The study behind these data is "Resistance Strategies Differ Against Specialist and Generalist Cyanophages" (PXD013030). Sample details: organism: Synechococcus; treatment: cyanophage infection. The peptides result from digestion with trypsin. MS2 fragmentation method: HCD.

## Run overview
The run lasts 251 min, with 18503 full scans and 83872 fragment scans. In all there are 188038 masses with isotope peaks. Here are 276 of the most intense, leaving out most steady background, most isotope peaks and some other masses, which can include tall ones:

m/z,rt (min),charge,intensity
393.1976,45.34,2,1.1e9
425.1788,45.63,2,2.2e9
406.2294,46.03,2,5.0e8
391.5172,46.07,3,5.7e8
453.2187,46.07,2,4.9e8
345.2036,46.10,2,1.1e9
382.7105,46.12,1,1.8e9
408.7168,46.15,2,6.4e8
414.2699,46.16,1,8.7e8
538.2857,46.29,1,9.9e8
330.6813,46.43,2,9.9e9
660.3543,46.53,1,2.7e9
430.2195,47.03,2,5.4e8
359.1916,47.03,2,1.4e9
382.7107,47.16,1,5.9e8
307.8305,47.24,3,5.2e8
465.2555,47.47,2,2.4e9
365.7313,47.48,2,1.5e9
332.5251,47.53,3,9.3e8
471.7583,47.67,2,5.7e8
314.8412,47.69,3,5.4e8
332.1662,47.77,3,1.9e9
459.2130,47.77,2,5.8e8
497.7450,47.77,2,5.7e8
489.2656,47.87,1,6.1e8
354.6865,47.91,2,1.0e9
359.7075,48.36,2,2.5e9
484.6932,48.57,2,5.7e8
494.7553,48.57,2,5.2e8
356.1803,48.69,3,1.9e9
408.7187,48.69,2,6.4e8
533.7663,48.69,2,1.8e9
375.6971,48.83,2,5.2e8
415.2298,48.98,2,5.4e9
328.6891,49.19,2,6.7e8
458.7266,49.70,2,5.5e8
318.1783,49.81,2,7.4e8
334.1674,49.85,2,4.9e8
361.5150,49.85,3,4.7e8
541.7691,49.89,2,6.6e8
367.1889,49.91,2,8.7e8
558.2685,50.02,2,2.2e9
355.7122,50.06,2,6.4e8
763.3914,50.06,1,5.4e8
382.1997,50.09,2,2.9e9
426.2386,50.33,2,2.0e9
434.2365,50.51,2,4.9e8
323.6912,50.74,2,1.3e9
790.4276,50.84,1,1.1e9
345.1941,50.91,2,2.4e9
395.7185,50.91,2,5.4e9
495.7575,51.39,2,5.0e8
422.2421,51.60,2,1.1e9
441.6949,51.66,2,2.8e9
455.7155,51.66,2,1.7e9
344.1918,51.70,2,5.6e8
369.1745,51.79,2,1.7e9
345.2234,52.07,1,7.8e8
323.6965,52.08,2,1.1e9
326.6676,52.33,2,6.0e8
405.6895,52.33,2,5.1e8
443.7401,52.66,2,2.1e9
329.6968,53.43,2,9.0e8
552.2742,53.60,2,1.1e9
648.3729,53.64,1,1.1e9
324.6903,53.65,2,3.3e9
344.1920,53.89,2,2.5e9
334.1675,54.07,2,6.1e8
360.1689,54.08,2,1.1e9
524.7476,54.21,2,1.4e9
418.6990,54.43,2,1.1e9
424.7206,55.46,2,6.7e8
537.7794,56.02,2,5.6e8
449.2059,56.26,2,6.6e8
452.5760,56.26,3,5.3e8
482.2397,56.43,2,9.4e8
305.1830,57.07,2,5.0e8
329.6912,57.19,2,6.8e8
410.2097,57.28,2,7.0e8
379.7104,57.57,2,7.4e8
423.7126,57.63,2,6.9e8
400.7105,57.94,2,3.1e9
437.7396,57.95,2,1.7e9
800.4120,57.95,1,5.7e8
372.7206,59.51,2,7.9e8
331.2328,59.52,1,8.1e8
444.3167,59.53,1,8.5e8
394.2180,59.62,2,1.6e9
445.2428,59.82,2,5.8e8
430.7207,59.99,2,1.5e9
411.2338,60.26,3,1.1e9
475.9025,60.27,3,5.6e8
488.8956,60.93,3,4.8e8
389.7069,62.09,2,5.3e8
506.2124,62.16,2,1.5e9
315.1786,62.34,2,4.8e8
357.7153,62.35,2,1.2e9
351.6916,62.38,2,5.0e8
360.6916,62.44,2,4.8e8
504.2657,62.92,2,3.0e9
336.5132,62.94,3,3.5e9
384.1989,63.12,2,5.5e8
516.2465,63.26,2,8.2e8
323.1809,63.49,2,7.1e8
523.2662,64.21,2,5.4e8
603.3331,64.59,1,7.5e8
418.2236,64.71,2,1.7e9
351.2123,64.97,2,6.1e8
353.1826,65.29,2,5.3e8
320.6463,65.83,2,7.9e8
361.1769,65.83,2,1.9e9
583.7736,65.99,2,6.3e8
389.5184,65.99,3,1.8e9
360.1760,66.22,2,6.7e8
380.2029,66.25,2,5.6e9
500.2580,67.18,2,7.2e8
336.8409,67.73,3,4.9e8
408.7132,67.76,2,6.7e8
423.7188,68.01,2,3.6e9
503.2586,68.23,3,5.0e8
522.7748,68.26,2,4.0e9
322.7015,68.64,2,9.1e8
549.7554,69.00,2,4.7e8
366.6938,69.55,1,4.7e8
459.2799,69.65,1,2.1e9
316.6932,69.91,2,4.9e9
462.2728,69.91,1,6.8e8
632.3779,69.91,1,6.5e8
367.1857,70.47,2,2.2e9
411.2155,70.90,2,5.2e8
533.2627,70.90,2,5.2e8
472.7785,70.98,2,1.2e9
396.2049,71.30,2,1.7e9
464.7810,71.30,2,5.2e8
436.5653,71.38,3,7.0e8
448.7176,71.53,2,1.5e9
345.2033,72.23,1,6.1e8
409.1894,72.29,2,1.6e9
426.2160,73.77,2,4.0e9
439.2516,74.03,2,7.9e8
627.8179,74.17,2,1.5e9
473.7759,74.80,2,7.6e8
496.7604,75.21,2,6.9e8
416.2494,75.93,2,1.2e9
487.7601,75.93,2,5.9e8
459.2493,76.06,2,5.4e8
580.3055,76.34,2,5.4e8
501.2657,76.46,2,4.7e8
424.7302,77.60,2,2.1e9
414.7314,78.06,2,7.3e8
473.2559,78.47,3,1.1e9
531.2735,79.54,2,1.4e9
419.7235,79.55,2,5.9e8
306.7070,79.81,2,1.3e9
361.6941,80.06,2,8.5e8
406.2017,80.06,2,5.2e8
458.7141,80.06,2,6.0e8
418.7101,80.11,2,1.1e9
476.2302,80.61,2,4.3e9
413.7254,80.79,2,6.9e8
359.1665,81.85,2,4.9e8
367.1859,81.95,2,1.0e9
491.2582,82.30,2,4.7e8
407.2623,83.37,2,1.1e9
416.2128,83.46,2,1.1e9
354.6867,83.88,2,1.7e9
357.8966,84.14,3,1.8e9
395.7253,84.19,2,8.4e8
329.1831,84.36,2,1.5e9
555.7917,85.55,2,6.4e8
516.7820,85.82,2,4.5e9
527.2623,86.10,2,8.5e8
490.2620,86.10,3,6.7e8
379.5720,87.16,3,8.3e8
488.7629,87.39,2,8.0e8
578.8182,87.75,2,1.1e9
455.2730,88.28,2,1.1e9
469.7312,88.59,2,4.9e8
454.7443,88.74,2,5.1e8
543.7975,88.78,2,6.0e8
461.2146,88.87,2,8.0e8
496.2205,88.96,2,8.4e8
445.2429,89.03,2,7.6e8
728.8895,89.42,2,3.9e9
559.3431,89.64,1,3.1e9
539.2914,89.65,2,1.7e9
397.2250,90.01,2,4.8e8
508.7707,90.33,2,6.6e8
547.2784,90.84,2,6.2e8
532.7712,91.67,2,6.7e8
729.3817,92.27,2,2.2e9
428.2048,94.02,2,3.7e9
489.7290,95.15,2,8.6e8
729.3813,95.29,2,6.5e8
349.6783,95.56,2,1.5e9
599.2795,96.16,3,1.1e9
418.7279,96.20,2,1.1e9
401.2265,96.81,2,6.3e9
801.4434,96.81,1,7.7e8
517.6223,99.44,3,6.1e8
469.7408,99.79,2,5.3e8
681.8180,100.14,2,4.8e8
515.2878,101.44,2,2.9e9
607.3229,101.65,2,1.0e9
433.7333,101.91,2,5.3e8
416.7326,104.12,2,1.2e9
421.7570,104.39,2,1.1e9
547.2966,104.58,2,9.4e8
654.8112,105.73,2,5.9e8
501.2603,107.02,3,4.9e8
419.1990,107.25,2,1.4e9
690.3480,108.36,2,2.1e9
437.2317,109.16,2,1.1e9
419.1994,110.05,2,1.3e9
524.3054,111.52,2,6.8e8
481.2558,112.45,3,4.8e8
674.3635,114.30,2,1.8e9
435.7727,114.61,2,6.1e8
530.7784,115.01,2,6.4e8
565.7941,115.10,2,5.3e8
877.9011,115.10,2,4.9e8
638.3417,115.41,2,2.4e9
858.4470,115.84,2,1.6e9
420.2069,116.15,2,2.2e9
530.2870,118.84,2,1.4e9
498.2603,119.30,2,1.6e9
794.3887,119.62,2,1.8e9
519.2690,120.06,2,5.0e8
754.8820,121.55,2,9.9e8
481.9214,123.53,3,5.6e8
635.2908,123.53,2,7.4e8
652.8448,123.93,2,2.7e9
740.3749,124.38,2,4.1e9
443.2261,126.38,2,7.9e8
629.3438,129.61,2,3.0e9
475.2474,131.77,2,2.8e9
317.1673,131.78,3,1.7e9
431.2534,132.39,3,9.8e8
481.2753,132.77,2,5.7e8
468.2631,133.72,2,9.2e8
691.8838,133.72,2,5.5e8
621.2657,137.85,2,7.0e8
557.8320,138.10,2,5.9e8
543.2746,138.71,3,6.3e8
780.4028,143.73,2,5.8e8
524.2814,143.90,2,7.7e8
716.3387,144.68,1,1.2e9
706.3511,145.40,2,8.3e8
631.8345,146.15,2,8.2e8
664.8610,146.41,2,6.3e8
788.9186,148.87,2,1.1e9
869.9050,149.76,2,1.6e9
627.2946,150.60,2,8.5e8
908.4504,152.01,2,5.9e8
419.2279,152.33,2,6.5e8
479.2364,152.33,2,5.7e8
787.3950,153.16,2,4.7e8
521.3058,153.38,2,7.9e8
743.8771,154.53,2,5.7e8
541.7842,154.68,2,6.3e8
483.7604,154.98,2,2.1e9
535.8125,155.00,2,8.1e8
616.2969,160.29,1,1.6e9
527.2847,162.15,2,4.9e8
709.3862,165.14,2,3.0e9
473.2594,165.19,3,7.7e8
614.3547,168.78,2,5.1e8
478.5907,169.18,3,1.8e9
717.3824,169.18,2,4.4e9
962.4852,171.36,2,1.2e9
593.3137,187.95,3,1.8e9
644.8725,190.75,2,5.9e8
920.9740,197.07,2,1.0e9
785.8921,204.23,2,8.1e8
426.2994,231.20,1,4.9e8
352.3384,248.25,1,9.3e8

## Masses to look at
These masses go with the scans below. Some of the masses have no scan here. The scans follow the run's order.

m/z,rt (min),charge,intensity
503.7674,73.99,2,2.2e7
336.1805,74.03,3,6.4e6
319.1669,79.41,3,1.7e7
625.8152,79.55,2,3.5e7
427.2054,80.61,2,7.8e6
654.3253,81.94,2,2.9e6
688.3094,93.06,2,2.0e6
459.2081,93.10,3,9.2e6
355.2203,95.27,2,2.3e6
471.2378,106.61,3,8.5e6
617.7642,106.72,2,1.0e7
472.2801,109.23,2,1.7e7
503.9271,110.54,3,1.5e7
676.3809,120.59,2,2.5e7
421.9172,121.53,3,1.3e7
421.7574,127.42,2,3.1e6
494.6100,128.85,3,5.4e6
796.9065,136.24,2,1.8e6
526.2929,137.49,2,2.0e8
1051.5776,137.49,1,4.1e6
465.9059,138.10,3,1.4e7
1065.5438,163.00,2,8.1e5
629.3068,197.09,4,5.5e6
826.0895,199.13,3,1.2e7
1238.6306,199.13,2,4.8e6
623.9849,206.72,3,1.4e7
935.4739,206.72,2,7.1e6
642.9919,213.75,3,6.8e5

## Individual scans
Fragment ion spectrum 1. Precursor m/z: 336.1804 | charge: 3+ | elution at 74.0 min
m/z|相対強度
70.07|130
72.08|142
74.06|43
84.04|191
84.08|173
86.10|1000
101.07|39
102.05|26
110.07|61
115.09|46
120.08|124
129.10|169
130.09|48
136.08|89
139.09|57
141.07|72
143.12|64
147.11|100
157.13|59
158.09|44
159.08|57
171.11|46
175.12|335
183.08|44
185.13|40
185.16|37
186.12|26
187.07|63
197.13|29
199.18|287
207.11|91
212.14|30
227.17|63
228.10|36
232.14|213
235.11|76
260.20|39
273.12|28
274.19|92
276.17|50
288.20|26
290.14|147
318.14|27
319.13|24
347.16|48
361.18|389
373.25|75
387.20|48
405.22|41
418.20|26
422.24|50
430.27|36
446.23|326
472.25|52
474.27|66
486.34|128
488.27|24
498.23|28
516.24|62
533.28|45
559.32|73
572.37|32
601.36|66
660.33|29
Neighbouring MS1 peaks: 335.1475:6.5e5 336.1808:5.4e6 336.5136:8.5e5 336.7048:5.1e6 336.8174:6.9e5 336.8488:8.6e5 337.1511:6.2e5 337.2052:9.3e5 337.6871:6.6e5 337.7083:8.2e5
What each peak is: 74.06 y1++; 84.08 imm(K-NH3); 129.10 y1-H2O+; 130.09 y1-NH3+; 147.11 y1+; 446.23 b4+; 474.27 y5+; 516.24 b5-NH3+; 533.28 b5+
Leading candidate: TTRSSAAANK [high, 90%]

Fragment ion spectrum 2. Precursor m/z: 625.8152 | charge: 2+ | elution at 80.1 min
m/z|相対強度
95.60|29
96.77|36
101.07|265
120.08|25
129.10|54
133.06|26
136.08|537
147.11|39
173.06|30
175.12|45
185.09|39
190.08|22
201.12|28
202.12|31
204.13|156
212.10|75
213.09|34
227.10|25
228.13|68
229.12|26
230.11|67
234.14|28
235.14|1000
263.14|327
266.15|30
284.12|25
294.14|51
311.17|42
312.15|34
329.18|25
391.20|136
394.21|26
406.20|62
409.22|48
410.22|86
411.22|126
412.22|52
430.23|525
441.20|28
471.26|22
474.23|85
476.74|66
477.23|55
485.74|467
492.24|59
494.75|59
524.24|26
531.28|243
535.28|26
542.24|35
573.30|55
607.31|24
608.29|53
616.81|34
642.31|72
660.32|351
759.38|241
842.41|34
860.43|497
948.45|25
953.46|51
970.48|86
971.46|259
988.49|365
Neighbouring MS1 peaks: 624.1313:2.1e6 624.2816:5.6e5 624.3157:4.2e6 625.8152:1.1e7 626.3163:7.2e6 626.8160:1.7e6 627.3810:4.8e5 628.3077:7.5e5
What each peak is: 101.07 imm(Q); 129.10 y1-H2O+; 136.08 imm(Y); 147.11 y1+; 201.12 TV internal; 202.12 QT-CO internal; 204.13 y2+; 212.10 QT-H2O internal; 227.10 PE internal; 228.13 VQ internal; 229.12 VE internal; 230.11 QT internal; 235.14 a2+; 263.14 b2+; 284.12 PEG internal; 311.17 VQT-H2O internal; 329.18 VQT internal; 391.20 b3+; 412.22 y4-H2O+; 430.23 y4+; 474.23 b4-H2O+; 485.74 y9-H2O++; 492.24 b4+; 494.75 y9++; 531.28 y5+; 535.28 y10-H2O++; 573.30 b5-H2O+; 616.81 precursor-H2O++; 642.31 y6-H2O+; 660.32 y6+; 759.38 y7+; 842.41 y8-H2O+; 860.43 y8+; 970.48 y9-H2O+; 971.46 y9-NH3+; 988.49 y9+
Leading candidate: YVQTVETPEGK [very high, 99%]

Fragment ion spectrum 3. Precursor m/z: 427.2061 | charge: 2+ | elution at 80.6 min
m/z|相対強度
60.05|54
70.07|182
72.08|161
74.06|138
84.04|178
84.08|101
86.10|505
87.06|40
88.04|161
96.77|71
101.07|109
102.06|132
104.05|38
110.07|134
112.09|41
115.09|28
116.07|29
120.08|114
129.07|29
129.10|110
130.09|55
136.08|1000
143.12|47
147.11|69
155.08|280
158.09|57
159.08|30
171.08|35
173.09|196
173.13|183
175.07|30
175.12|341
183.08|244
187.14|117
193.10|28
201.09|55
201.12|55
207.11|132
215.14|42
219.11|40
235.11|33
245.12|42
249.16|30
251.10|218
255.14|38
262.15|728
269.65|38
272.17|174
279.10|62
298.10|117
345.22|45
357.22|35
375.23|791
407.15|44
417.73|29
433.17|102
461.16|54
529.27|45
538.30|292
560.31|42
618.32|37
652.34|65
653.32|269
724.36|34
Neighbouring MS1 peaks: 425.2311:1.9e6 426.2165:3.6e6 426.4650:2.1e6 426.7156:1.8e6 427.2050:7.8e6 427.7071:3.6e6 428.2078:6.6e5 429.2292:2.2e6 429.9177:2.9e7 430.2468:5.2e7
What each peak is: 60.05 imm(S); 84.04 imm(E-H2O); 86.10 imm(L/I); 88.04 imm(D); 102.06 a1+; 112.09 imm(R-NH3); 136.08 imm(Y); 158.09 y1-NH3+; 173.09 a2+; 173.13 LS-CO internal; 175.12 y1+; 183.08 b2-H2O+; 201.09 b2+; 201.12 LS internal; 245.12 y2-NH3+; 251.10 DY-CO internal; 262.15 y2+; 269.65 y4++; 279.10 DY internal; 298.10 b3-H2O+; 357.22 y3-H2O+; 375.23 y3+; 461.16 b4-H2O+; 538.30 y4+; 653.32 y5+; 724.36 y6+
Leading candidate: EADYLSR [very high, 99%]

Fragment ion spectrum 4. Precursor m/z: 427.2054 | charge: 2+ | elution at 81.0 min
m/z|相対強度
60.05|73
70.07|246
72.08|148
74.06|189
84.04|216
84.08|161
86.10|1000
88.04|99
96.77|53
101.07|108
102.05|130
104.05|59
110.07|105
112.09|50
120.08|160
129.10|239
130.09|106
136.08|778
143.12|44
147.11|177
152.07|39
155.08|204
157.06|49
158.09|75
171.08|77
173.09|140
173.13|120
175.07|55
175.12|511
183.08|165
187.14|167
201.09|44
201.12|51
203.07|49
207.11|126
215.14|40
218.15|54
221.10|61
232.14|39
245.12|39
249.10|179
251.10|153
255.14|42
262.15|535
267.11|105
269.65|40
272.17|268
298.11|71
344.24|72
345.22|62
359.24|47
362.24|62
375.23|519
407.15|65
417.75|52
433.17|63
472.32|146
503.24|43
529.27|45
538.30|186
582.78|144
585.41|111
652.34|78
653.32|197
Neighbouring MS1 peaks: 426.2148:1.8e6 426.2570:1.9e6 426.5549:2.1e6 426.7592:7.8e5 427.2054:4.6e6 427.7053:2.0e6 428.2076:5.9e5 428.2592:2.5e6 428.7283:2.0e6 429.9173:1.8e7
The same precursor as scan 3 and at about the same time. The peaks in common include scan 3's b2+, y1+, y2+, y3+, y4+, y4++ and y5+.
What each peak is: 60.05 imm(S); 84.04 imm(E-H2O); 86.10 imm(L/I); 88.04 imm(D); 102.05 a1+; 112.09 imm(R-NH3); 136.08 imm(Y); 158.09 y1-NH3+; 173.09 a2+; 173.13 LS-CO internal; 175.12 y1+; 183.08 b2-H2O+; 201.09 b2+; 201.12 LS internal; 245.12 y2-NH3+; 262.15 y2+; 269.65 y4++; 298.11 b3-H2O+; 375.23 y3+; 538.30 y4+; 653.32 y5+
Leading candidate: EADYLSR [very high, 99%]

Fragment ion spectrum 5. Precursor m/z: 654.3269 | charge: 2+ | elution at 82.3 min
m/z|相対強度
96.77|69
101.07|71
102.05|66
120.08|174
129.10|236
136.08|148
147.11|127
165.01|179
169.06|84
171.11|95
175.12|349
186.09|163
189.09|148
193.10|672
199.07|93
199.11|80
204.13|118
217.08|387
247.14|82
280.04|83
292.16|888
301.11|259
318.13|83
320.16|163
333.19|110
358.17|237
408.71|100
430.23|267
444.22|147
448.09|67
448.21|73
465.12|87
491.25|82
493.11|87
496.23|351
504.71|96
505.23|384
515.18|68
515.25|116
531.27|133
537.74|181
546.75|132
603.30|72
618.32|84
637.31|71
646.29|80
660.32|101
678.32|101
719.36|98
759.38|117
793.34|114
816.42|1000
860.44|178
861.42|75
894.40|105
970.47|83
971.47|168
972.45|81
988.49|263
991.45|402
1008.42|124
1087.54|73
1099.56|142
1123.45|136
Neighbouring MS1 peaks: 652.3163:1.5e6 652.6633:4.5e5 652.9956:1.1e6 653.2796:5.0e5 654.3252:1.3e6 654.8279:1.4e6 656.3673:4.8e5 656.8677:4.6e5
Against scan 2, the neutral mass is about 57.02 Da heavier. The peaks in common include that scan's y1+, y2+, y4+, y5+, y6+, y7+, y8+ and y9+. Shifted by that mass: that scan's b2+ to 320.16, b3+ to 448.21.
What each peak is: 101.07 imm(Q); 102.05 imm(E); 129.10 y1-H2O+; 136.08 imm(Y); 147.11 y1+; 193.10 a1+; 204.13 y2+; 292.16 a2+; 320.16 b2+; 430.23 y4+; 448.21 b3+; 531.27 y5+; 660.32 y6+; 759.38 y7+; 860.44 y8+; 970.47 y9-H2O+; 971.47 y9-NH3+; 988.49 y9+; 1087.54 y10+
Leading candidate: (cam)-YVQTVETPEGK [moderate, 75%]

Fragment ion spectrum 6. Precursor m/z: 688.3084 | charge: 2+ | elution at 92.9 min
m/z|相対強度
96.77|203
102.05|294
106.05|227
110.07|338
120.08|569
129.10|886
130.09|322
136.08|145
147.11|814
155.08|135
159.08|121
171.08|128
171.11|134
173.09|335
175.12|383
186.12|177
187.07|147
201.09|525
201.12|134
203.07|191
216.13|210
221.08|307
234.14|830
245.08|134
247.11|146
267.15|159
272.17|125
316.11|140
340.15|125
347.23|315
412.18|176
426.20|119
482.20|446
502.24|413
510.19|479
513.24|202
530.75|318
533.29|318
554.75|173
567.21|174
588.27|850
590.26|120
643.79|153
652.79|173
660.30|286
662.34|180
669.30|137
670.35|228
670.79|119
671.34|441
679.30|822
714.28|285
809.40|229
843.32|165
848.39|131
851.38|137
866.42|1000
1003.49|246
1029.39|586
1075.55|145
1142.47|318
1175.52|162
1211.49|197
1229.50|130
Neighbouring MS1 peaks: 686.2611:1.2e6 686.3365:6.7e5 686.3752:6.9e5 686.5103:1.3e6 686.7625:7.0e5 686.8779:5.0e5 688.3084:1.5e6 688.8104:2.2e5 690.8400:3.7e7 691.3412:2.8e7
What each peak is: 102.05 imm(E); 110.07 imm(H); 120.08 imm(F); 129.10 y1-H2O+; 130.09 y1-NH3+; 147.11 y1+; 159.08 EG-CO internal; 173.09 a2+; 187.07 EG internal; 201.09 b2+; 201.12 LS internal; 216.13 y2-H2O+; 234.14 y2+; 245.08 ED internal; 316.11 b3+; 347.23 y3+; 482.20 a5+; 502.24 y9++; 510.19 b5+; 530.75 y10++; 533.29 y5+; 567.21 b6+; 588.27 y11++; 643.79 y12-H2O++; 652.79 y12++; 662.34 y6+; 679.30 precursor-H2O++; 714.28 b7+; 809.40 y7+; 843.32 b8+; 866.42 y8+; 1029.39 b10+; 1142.47 b11+; 1175.52 y11+; 1211.49 b12-H2O+; 1229.50 b12+
Leading candidate: AEDGHGFEGELSK [very high, 99%]

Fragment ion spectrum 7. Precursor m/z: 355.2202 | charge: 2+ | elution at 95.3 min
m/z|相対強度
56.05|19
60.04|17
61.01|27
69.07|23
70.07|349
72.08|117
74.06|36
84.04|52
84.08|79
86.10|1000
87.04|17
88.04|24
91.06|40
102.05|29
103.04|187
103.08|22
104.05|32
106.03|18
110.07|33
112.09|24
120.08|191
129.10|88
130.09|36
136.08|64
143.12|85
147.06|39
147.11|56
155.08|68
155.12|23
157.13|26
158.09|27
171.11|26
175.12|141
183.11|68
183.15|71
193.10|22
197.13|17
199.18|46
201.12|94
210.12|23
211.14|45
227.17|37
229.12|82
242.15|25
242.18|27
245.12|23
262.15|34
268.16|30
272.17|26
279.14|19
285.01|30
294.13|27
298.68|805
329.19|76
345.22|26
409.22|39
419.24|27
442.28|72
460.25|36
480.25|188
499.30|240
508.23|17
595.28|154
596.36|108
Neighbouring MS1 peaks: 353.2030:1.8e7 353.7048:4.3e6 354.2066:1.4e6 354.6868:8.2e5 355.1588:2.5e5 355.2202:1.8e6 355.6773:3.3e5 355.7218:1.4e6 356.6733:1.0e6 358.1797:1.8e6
What each peak is: 70.07 imm(P); 86.10 imm(L/I); 112.09 imm(R-NH3); 143.12 GI-CO internal; 155.08 PG internal; 158.09 y1-NH3+; 171.11 GI internal; 175.12 y1+; 183.15 a2+; 211.14 b2+; 268.16 b3+; 272.17 y2+; 298.68 y6++; 329.19 y3+; 442.28 y4+; 499.30 y5+
Leading candidate: LPGIGPR [very high, 99%]

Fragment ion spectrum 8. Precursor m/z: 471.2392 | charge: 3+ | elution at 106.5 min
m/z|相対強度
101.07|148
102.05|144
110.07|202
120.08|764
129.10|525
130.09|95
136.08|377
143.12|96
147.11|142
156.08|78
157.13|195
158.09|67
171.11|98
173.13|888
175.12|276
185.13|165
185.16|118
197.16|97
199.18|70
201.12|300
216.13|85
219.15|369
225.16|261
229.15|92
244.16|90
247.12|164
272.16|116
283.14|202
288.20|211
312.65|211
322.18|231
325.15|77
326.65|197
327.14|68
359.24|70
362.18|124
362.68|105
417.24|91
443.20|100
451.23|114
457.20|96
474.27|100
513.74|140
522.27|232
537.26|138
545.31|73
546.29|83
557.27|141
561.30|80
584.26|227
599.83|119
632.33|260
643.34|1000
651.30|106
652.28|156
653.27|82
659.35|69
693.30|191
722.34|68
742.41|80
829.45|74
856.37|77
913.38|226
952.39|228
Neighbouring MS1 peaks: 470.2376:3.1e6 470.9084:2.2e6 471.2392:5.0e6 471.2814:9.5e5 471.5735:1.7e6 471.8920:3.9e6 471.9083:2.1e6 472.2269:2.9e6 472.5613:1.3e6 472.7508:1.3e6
What each peak is: 101.07 a1+; 102.05 imm(E); 110.07 imm(H); 158.09 a2+; 175.12 y1+; 288.20 y2+; 322.18 y5++; 326.65 b6-H2O++; 327.14 b6-NH3++; 417.24 y3+; 546.29 y4+; 557.27 y9++; 643.34 y5+; 652.28 b6-H2O+; 653.27 b6-NH3+; 742.41 y6+
Leading candidate: QGLSM(ox)HVPEELR [very high, 99%]

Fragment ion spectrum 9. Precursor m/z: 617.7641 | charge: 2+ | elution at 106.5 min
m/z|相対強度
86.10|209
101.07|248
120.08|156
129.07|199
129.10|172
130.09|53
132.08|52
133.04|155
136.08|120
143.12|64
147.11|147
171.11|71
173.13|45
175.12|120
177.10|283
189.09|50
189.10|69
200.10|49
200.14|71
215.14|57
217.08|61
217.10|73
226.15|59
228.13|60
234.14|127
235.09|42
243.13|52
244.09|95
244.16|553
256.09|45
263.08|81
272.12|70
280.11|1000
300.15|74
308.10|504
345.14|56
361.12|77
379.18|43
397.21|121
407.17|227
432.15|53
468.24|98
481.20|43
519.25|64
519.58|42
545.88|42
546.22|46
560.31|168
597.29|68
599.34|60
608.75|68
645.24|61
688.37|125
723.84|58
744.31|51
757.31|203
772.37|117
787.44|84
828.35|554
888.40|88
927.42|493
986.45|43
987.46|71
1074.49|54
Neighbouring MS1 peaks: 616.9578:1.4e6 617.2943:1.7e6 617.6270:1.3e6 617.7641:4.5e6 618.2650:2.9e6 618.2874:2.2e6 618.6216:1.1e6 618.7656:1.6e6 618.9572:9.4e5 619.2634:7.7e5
What each peak is: 120.08 imm(F); 129.10 y1-H2O+; 130.09 y1-NH3+; 133.04 a1+; 136.08 imm(Y); 143.12 VA-CO internal; 147.11 y1+; 171.11 VA internal; 234.14 y2+; 280.11 a2+; 308.10 b2+; 361.12 AC(cam)E internal; 379.18 a3+; 397.21 y3+; 407.17 b3+; 432.15 AC(cam)EA internal; 468.24 y4+; 597.29 y5+; 608.75 precursor-H2O++; 757.31 y6+; 828.35 y7+; 927.42 y8+; 1074.49 y9+
Leading candidate: C(cam)FVAC(cam)EAYSK [very high, 99%]

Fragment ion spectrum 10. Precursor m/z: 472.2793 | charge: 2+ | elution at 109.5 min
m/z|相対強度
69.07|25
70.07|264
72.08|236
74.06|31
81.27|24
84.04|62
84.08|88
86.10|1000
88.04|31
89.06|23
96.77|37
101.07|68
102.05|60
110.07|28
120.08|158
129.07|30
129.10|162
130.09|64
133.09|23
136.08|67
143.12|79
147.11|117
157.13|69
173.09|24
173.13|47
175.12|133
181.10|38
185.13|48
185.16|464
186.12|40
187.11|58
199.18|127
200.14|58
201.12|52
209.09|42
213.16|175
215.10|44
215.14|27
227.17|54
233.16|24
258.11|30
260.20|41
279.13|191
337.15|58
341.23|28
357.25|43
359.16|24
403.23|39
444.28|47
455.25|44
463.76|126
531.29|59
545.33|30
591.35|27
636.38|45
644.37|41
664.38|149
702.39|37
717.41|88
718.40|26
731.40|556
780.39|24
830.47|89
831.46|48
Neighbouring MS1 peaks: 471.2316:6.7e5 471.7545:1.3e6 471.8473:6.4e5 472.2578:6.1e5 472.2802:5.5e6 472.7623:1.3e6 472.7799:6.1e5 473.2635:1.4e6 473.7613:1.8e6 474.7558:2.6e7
What each peak is: 72.08 imm(V); 84.04 imm(E-H2O); 86.10 imm(L/I); 101.07 imm(Q); 102.05 imm(E); 173.13 SL-CO internal; 175.12 y1+; 185.16 a2+; 187.11 VS internal; 201.12 SL internal; 213.16 b2+; 403.23 y3+; 531.29 y4+; 644.37 y5+; 731.40 y6+; 830.47 y7+
Leading candidate: IVSLQVER [very high, 99%]

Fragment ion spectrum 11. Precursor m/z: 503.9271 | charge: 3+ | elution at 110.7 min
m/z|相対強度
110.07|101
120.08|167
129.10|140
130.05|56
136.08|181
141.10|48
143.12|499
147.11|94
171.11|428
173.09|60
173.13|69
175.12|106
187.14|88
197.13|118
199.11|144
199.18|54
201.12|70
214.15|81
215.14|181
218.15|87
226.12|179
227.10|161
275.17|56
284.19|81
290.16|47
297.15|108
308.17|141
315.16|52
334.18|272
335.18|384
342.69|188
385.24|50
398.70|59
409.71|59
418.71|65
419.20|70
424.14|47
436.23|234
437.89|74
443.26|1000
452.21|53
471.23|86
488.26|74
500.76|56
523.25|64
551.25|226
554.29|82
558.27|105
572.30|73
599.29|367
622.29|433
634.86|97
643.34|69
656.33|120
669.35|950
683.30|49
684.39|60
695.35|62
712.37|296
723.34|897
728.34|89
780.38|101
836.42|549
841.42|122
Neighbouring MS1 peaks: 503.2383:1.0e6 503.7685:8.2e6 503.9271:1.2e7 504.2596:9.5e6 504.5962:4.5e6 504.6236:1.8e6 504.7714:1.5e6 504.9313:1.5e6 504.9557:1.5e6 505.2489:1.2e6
What each peak is: 110.07 imm(H); 129.10 y1-H2O+; 136.08 imm(Y); 143.12 a2+; 147.11 y1+; 171.11 b2+; 199.11 EP-CO internal; 201.12 y2-NH3+; 218.15 y2+; 226.12 PQ internal; 227.10 EP internal; 290.16 b3-H2O+; 297.15 PQA internal; 308.17 b3+; 335.18 y6++; 443.26 y4+; 452.21 PEPQ internal; 471.23 b4+; 523.25 PEPQA internal; 554.29 y5-H2O+; 572.30 y5+; 599.29 b5+; 669.35 y6+; 695.35 b6-NH3+; 712.37 b6+; 780.38 y7-H2O+; 841.42 b7+
Leading candidate: GLHYQLEPEPQAK [very high, 99%]
Apparently also in the isolation window: AVITADGGFR/2 at m/z 503.77, with 175.12 y1+; 284.19 b3+; 385.24 b4+; 436.23 y4+; 551.25 y5+; 622.29 y6+; 723.34 y7+; 836.42 y8+

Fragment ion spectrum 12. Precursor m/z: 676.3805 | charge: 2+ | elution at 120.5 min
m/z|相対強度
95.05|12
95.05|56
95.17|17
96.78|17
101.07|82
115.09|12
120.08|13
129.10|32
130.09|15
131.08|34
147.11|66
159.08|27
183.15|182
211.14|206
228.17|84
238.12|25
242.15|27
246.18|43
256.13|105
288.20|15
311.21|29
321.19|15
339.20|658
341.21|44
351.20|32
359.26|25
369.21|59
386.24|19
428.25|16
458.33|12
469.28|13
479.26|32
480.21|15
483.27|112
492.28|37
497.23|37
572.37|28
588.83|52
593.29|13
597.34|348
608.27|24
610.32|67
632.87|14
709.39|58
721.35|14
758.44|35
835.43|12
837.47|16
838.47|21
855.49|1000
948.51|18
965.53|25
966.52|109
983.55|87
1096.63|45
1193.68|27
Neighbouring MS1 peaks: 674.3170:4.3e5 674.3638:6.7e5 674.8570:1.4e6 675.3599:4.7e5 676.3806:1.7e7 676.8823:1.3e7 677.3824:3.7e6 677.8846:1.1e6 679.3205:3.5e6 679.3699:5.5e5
What each peak is: 101.07 imm(Q); 129.10 y1-H2O+; 130.09 y1-NH3+; 131.08 a2+; 147.11 y1+; 159.08 b2+; 183.15 PL-CO internal; 211.14 PL internal; 228.17 y2-H2O+; 238.12 b3-H2O+; 242.15 LQ internal; 246.18 y2+; 256.13 b3+; 339.20 PLQ internal; 341.21 a4+; 351.20 b4-H2O+; 359.26 y3+; 369.21 b4+; 428.25 y8++; 458.33 y4+; 479.26 b5-H2O+; 483.27 y9-H2O++; 492.28 y9++; 497.23 PGENV internal; 572.37 y5+; 588.83 y11-NH3++; 597.34 y11++; 610.32 PGENVI internal; 632.87 y12++; 758.44 y7+; 837.47 y8-H2O+; 838.47 y8-NH3+; 855.49 y8+; 965.53 y9-H2O+; 966.52 y9-NH3+; 983.55 y9+; 1096.63 y10+; 1193.68 y11+
Leading candidate: SAPLQPGENVIVK [very high, 99%]

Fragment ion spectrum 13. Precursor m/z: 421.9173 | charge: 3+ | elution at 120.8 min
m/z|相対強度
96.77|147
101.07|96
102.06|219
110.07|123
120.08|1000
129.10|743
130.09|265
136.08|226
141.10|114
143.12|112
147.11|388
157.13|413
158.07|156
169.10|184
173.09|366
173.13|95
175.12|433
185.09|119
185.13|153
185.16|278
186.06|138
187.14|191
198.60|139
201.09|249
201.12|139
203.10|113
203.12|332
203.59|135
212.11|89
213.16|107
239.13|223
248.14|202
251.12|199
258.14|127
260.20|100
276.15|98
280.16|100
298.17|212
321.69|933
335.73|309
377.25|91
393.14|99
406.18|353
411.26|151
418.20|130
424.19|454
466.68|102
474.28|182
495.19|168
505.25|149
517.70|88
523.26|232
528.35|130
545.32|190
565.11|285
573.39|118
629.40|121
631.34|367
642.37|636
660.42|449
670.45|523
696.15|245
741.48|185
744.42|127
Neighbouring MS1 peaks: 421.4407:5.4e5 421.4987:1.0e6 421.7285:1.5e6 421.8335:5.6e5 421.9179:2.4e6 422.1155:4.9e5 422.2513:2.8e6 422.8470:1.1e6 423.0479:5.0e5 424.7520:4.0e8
What each peak is: 101.07 imm(Q); 110.07 imm(H); 129.10 y1-H2O+; 130.09 y1-NH3+; 147.11 y1+; 187.14 y3++; 203.59 b4-H2O++; 260.20 y2+; 280.16 PSL-H2O internal; 298.17 PSL internal; 335.73 y6++; 406.18 b4-H2O+; 411.26 PSLI internal; 424.19 b4+; 505.25 b5-H2O+; 523.26 b5+; 573.39 y5+; 670.45 y6+; 741.48 y7+
Leading candidate: HGQTVAPSLILK [very high, 99%]

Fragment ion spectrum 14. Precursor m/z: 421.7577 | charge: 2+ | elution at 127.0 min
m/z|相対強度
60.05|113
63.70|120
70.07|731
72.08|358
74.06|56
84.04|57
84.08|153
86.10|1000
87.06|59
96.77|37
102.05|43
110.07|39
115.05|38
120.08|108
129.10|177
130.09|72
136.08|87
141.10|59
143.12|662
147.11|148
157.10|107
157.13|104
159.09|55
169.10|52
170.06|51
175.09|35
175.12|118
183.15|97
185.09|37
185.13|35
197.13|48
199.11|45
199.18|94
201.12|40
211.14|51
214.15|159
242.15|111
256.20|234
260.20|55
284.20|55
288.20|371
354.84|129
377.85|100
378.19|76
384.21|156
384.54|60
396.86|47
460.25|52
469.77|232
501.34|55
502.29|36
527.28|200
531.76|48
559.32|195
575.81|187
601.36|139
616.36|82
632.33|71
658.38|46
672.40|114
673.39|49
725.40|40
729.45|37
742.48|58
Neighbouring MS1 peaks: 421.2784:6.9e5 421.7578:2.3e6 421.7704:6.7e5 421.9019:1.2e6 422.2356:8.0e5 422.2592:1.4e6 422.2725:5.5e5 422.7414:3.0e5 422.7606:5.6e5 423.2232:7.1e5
What each peak is: 72.08 imm(V); 86.10 imm(L/I); 143.12 a2+; 175.12 y1+; 256.20 a3+; 284.20 b3+; 288.20 y2+; 460.25 y4+; 559.32 y5+; 672.40 y6+
Leading candidate: VAIVGDIR [high, 95%]

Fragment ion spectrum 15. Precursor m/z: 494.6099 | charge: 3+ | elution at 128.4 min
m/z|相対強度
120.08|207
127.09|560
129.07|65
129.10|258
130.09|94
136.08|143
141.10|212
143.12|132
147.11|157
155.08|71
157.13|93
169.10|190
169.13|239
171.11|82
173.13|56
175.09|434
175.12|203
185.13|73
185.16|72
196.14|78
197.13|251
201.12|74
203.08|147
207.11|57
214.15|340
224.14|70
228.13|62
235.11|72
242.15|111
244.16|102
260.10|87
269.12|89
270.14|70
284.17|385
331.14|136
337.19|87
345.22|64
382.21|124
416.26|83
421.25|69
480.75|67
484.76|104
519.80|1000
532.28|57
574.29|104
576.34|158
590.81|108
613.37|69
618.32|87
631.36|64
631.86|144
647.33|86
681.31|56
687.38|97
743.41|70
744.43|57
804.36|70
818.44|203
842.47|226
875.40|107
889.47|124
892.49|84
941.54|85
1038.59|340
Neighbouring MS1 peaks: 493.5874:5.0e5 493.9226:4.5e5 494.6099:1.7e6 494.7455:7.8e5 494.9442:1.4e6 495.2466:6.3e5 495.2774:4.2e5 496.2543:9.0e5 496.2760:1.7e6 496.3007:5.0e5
What each peak is: 129.10 y1-H2O+; 130.09 y1-NH3+; 147.11 y1+; 175.09 a2+; 203.08 b2+; 331.14 b3+; 519.80 y9++; 576.34 y10++; 631.36 y11-H2O++; 631.86 y11-NH3++; 842.47 y7+; 941.54 y8+; 1038.59 y9+
Leading candidate: AMQIPVVERPVDK [very high, 99%]

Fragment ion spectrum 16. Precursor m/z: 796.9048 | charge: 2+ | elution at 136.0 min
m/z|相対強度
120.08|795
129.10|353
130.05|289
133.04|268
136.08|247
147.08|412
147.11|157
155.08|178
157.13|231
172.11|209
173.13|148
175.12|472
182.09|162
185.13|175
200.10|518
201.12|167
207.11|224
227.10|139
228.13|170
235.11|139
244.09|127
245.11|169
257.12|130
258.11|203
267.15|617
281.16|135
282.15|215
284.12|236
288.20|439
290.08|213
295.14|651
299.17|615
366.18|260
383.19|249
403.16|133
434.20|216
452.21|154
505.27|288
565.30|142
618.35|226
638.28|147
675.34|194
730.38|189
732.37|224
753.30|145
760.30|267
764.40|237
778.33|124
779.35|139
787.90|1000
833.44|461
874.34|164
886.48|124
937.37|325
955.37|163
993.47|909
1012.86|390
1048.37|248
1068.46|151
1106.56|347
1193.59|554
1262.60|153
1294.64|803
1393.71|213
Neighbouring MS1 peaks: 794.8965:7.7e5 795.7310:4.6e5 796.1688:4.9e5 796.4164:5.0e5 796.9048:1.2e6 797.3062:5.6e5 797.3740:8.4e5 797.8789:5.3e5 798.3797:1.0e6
What each peak is: 133.04 imm(C(cam)); 172.11 a2+; 175.12 y1+; 182.09 b2-H2O+; 200.10 b2+; 281.16 b3-H2O+; 282.15 b3-NH3+; 299.17 b3+; 383.19 b4-NH3+; 505.27 y5+; 618.35 y6+; 787.90 precursor-H2O++; 833.44 y8+; 993.47 y9+; 1106.56 y10+; 1193.59 y11+; 1294.64 y12+; 1393.71 y13+
Leading candidate: QAVTSLC(cam)SQLSTAAR [very high, 99%]

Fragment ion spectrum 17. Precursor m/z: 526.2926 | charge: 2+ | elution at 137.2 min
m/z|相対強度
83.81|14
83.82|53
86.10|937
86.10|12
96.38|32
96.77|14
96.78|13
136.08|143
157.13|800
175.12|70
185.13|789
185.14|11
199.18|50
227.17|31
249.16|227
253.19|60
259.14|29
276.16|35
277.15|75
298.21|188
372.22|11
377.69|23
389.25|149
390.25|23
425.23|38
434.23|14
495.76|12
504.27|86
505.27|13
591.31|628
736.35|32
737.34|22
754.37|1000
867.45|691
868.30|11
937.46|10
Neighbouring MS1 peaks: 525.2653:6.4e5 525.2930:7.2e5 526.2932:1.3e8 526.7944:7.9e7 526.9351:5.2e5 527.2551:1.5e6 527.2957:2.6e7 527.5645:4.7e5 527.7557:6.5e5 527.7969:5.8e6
What each peak is: 86.10 imm(L/I); 136.08 imm(Y); 157.13 a2+; 175.12 y1+; 185.13 b2+; 199.18 LL-CO internal; 227.17 LL internal; 249.16 LY-CO internal; 259.14 y2-NH3+; 276.16 y2+; 277.15 LY internal; 298.21 b3+; 372.22 y3-NH3+; 377.69 y6++; 389.25 y3+; 425.23 y7-H2O++; 434.23 y7++; 504.27 y4+; 591.31 y5+; 736.35 y6-H2O+; 737.34 y6-NH3+; 754.37 y6+; 867.45 y7+
Leading candidate: ALLYSDITR [very high, 99%]

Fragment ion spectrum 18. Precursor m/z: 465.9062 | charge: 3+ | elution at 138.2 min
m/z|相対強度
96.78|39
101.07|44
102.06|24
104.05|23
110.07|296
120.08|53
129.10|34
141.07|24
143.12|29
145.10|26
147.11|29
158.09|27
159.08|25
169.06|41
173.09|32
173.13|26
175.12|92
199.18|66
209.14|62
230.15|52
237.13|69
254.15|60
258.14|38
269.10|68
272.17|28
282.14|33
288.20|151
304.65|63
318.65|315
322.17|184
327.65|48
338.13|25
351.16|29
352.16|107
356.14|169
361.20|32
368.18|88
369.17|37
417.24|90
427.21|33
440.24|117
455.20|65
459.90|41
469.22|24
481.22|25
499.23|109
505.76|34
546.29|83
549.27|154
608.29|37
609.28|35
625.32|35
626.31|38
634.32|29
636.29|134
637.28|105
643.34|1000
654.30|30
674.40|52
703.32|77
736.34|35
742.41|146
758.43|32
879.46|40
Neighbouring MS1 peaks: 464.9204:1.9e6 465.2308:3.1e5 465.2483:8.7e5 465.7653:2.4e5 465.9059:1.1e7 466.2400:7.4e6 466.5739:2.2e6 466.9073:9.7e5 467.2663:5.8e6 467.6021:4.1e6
Against scan 8, this peptide measures about 16.00 Da lighter. The peaks in common include scan 8's y1+, y2+, y3+, y4+, y5+, y5++ and y6+. Shifted by that mass, divided by the ion's charge: that scan's y9++ to 549.27.
What each peak is: 101.07 a1+; 102.06 imm(E); 104.05 imm(M); 110.07 imm(H); 158.09 a2+; 169.06 b2-NH3+; 175.12 y1+; 209.14 HV-CO internal; 237.13 HV internal; 258.14 GLS internal; 269.10 MH internal; 282.14 b3-NH3+; 288.20 y2+; 318.65 b6-H2O++; 322.17 y5++; 327.65 b6++; 338.13 SMH-H2O internal; 356.14 SMH internal; 368.18 b7-H2O++; 369.17 b4-NH3+; 417.24 y3+; 440.24 y7++; 455.20 SMHV internal; 459.90 precursor-H2O+++; 469.22 PEEL internal; 499.23 b5-H2O+; 505.76 y8++; 546.29 y4+; 549.27 y9++; 625.32 y5-H2O+; 626.31 y5-NH3+; 634.32 y11++; 636.29 b6-H2O+; 637.28 b6-NH3+; 643.34 y5+; 654.30 b6+; 736.34 b7-NH3+; 742.41 y6+; 879.46 y7+
Leading candidate: QGLSMHVPEELR [very high, 99%]

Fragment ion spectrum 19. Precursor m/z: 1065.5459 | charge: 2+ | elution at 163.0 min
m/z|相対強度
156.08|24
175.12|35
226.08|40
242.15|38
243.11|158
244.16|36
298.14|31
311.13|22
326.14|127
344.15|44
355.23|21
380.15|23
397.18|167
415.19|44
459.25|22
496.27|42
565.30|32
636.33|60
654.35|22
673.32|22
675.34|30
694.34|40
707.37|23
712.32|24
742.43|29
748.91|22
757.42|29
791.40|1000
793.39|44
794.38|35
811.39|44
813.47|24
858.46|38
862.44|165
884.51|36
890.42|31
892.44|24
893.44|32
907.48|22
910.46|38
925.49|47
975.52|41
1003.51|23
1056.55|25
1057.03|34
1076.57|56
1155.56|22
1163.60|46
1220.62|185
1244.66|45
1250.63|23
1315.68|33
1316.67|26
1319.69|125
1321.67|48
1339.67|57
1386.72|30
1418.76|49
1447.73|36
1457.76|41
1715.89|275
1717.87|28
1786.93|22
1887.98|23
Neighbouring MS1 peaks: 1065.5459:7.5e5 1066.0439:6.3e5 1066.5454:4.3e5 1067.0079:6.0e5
What each peak is: 156.08 y1+; 226.08 b2-NH3+; 242.15 LQ internal; 243.11 b2+; 298.14 PAE internal; 326.14 b3-H2O+; 344.15 b3+; 397.18 b4-H2O+; 415.19 b4+; 496.27 PAEVV internal; 565.30 PPLQE internal; 636.33 PPLQEA internal; 694.34 y6+; 712.32 b7+; 791.40 y7+; 811.39 b8+; 858.46 y17++; 862.44 y8+; 892.44 b9-H2O+; 893.44 b9-NH3+; 910.46 b9+; 975.52 y9+; 1057.03 precursor-NH3++; 1076.57 y10+; 1155.56 b12+; 1163.60 y11+; 1220.62 y12+; 1250.63 b13-H2O+; 1319.69 y13+; 1321.67 b14-H2O+; 1339.67 b14+; 1418.76 y14+; 1715.89 y17+; 1786.93 y18+; 1887.98 y19+
Leading candidate: NQTAPAEVVGSTLAPPLQEAH [very high, 99%]

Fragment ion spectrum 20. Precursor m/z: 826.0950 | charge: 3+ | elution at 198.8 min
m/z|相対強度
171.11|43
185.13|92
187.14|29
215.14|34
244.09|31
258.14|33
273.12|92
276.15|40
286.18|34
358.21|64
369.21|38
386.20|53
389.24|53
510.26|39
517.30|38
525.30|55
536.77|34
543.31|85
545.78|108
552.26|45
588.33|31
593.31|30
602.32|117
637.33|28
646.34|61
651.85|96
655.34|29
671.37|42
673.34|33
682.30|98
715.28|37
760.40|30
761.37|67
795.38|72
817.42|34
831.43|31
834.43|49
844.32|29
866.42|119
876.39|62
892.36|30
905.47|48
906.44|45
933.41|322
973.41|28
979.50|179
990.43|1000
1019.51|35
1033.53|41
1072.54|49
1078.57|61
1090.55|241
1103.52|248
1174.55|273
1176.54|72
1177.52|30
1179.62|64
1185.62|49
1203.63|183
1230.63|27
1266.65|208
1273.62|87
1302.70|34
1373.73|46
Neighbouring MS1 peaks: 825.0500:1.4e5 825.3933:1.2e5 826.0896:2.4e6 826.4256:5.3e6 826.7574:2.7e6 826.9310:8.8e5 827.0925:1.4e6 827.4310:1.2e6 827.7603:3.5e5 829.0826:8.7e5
What each peak is: 171.11 GL internal; 185.13 b2+; 187.14 LT-CO internal; 215.14 LT internal; 258.14 y2-H2O+; 276.15 y2+; 286.18 b3+; 369.21 b4-H2O+; 386.20 TGVQ internal; 389.24 y3+; 517.30 y4+; 525.30 b6-H2O+; 543.31 b6+; 552.26 y10++; 646.34 y5+; 671.37 b7+; 761.37 y6+; 834.43 b8+; 876.39 y7+; 905.47 b9+; 933.41 y8+; 973.41 y9-NH3+; 990.43 y9+; 1033.53 b10+; 1072.54 b11-H2O+; 1090.55 b11+; 1103.52 y10+; 1174.55 y11+; 1185.62 b12-H2O+; 1203.63 b12+; 1273.62 y12+; 1302.70 b13+; 1373.73 b14+
Leading candidate: ALTTGVQYAQGLVALGGDDEQLEK [high, 90%]

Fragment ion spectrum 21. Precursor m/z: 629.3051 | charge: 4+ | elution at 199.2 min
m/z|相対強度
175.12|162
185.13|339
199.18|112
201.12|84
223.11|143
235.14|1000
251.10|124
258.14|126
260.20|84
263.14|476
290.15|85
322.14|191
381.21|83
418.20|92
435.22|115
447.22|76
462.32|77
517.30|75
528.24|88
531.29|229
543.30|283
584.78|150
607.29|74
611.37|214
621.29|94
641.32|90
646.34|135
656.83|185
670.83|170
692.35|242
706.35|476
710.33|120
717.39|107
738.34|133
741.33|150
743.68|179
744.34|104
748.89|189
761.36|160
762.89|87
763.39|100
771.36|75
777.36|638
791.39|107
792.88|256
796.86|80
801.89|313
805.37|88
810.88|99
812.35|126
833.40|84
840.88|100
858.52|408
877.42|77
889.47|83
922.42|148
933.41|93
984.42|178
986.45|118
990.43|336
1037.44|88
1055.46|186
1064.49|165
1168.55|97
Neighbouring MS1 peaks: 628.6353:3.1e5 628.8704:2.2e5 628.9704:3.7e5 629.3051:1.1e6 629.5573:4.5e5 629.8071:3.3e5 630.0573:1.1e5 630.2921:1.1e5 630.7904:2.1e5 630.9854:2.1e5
What each peak is: none made
Leading candidate: no peptide assigned

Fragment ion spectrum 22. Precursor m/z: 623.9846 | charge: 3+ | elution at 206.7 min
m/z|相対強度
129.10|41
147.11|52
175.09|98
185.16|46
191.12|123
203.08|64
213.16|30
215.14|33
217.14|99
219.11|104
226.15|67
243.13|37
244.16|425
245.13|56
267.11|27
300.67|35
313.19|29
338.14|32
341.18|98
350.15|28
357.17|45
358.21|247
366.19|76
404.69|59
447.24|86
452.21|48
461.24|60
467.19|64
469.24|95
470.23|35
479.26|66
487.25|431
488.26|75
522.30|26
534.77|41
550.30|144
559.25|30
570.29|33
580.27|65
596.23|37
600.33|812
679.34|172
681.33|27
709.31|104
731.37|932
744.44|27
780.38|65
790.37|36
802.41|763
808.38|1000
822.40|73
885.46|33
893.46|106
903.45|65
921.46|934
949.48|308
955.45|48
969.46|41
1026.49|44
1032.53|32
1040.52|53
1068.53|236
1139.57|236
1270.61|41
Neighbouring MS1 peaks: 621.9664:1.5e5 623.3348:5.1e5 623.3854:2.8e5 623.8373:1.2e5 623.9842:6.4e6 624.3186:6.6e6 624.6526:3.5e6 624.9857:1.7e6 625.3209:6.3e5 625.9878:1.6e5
What each peak is: 129.10 y1-H2O+; 147.11 y1+; 175.09 AM-CO internal; 185.16 a2+; 191.12 FA-CO internal; 203.08 AM internal; 213.16 b2+; 215.14 LE-CO internal; 217.14 MI-CO internal; 219.11 FA internal; 226.15 y2-H2O+; 243.13 LE internal; 244.16 y2+; 245.13 MI internal; 267.11 EH internal; 300.67 y5++; 338.14 EHA internal; 341.18 y3-NH3+; 350.15 FAM internal; 357.17 IEN internal; 358.21 y3+; 366.19 y6++; 404.69 b7++; 461.24 b8++; 467.19 EHAE internal; 469.24 y4-H2O+; 470.23 y4-NH3+; 479.26 b4+; 487.25 y4+; 522.30 a5+; 534.77 b9++; 550.30 b5+; 570.29 b10++; 600.33 y5+; 679.34 b6+; 731.37 y6+; 780.38 a7+; 790.37 b7-H2O+; 802.41 y7+; 808.38 b7+; 893.46 a8+; 903.45 b8-H2O+; 921.46 b8+; 949.48 y8+; 1068.53 b9+; 1139.57 b10+; 1270.61 b11+
Leading candidate: VLEHAEEIFAMIENPK [very high, 99%]

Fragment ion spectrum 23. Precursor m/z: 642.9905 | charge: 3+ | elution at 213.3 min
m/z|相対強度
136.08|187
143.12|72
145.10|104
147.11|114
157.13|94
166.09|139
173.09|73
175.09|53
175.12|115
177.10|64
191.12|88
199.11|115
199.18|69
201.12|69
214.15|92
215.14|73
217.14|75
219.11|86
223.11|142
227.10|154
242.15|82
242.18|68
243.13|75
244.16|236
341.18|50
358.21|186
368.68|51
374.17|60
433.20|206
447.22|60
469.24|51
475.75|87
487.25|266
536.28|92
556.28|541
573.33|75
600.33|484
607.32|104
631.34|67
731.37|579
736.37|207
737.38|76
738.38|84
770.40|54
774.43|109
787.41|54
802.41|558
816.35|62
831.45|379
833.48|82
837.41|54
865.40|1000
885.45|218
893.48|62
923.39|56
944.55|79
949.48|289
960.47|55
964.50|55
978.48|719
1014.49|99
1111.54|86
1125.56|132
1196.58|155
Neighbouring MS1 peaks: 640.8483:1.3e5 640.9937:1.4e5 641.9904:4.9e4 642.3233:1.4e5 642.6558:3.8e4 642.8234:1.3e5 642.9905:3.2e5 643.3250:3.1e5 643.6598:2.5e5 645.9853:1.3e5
What each peak is: 147.11 y1+; 191.12 FA-CO internal; 215.14 LE-CO internal; 219.11 FA internal; 243.13 LE internal; 244.16 y2+; 341.18 y3-NH3+; 358.21 y3+; 368.68 b6++; 374.17 MIE internal; 433.20 b7++; 469.24 y4-H2O+; 487.25 y4+; 536.28 b4+; 600.33 y5+; 731.37 y6+; 736.37 b6+; 802.41 y7+; 837.41 a7+; 865.40 b7+; 949.48 y8+; 960.47 b8-H2O+; 978.48 b8+; 1125.56 b9+; 1196.58 b10+
Leading candidate: VLEH(cam)AEEIFAMIENPK [low, 40%]; or (cam)-VLEHAEEIFAMIENPK [very low, 20%]; or VLE(cam)HAEEIFAMIENPK [very low, 10%]
The fragments leave the site open.

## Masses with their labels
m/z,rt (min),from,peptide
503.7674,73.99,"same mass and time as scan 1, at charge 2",TTRSSAAANK
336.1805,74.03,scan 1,TTRSSAAANK
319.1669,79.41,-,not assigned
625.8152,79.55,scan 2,YVQTVETPEGK
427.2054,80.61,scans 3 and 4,EADYLSR
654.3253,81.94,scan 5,(cam)-YVQTVETPEGK (uncertain)
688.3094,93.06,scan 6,AEDGHGFEGELSK
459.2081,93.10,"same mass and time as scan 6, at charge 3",AEDGHGFEGELSK
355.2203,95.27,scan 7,LPGIGPR
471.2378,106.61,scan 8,QGLSM(ox)HVPEELR
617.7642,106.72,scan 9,C(cam)FVAC(cam)EAYSK
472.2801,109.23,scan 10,IVSLQVER
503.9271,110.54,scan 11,GLHYQLEPEPQAK
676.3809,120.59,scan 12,SAPLQPGENVIVK
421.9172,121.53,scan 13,HGQTVAPSLILK
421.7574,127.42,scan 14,VAIVGDIR
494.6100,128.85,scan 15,AMQIPVVERPVDK
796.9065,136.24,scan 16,QAVTSLC(cam)SQLSTAAR
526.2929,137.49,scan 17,ALLYSDITR
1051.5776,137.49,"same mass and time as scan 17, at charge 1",ALLYSDITR
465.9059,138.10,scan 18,QGLSMHVPEELR
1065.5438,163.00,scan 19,NQTAPAEVVGSTLAPPLQEAH
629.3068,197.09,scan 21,not assigned
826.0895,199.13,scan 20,ALTTGVQYAQGLVALGGDDEQLEK
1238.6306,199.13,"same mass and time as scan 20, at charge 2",ALTTGVQYAQGLVALGGDDEQLEK
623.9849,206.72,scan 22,VLEHAEEIFAMIENPK
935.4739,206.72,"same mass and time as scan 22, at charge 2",VLEHAEEIFAMIENPK
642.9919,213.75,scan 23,VLEH(cam)AEEIFAMIENPK (only a guess)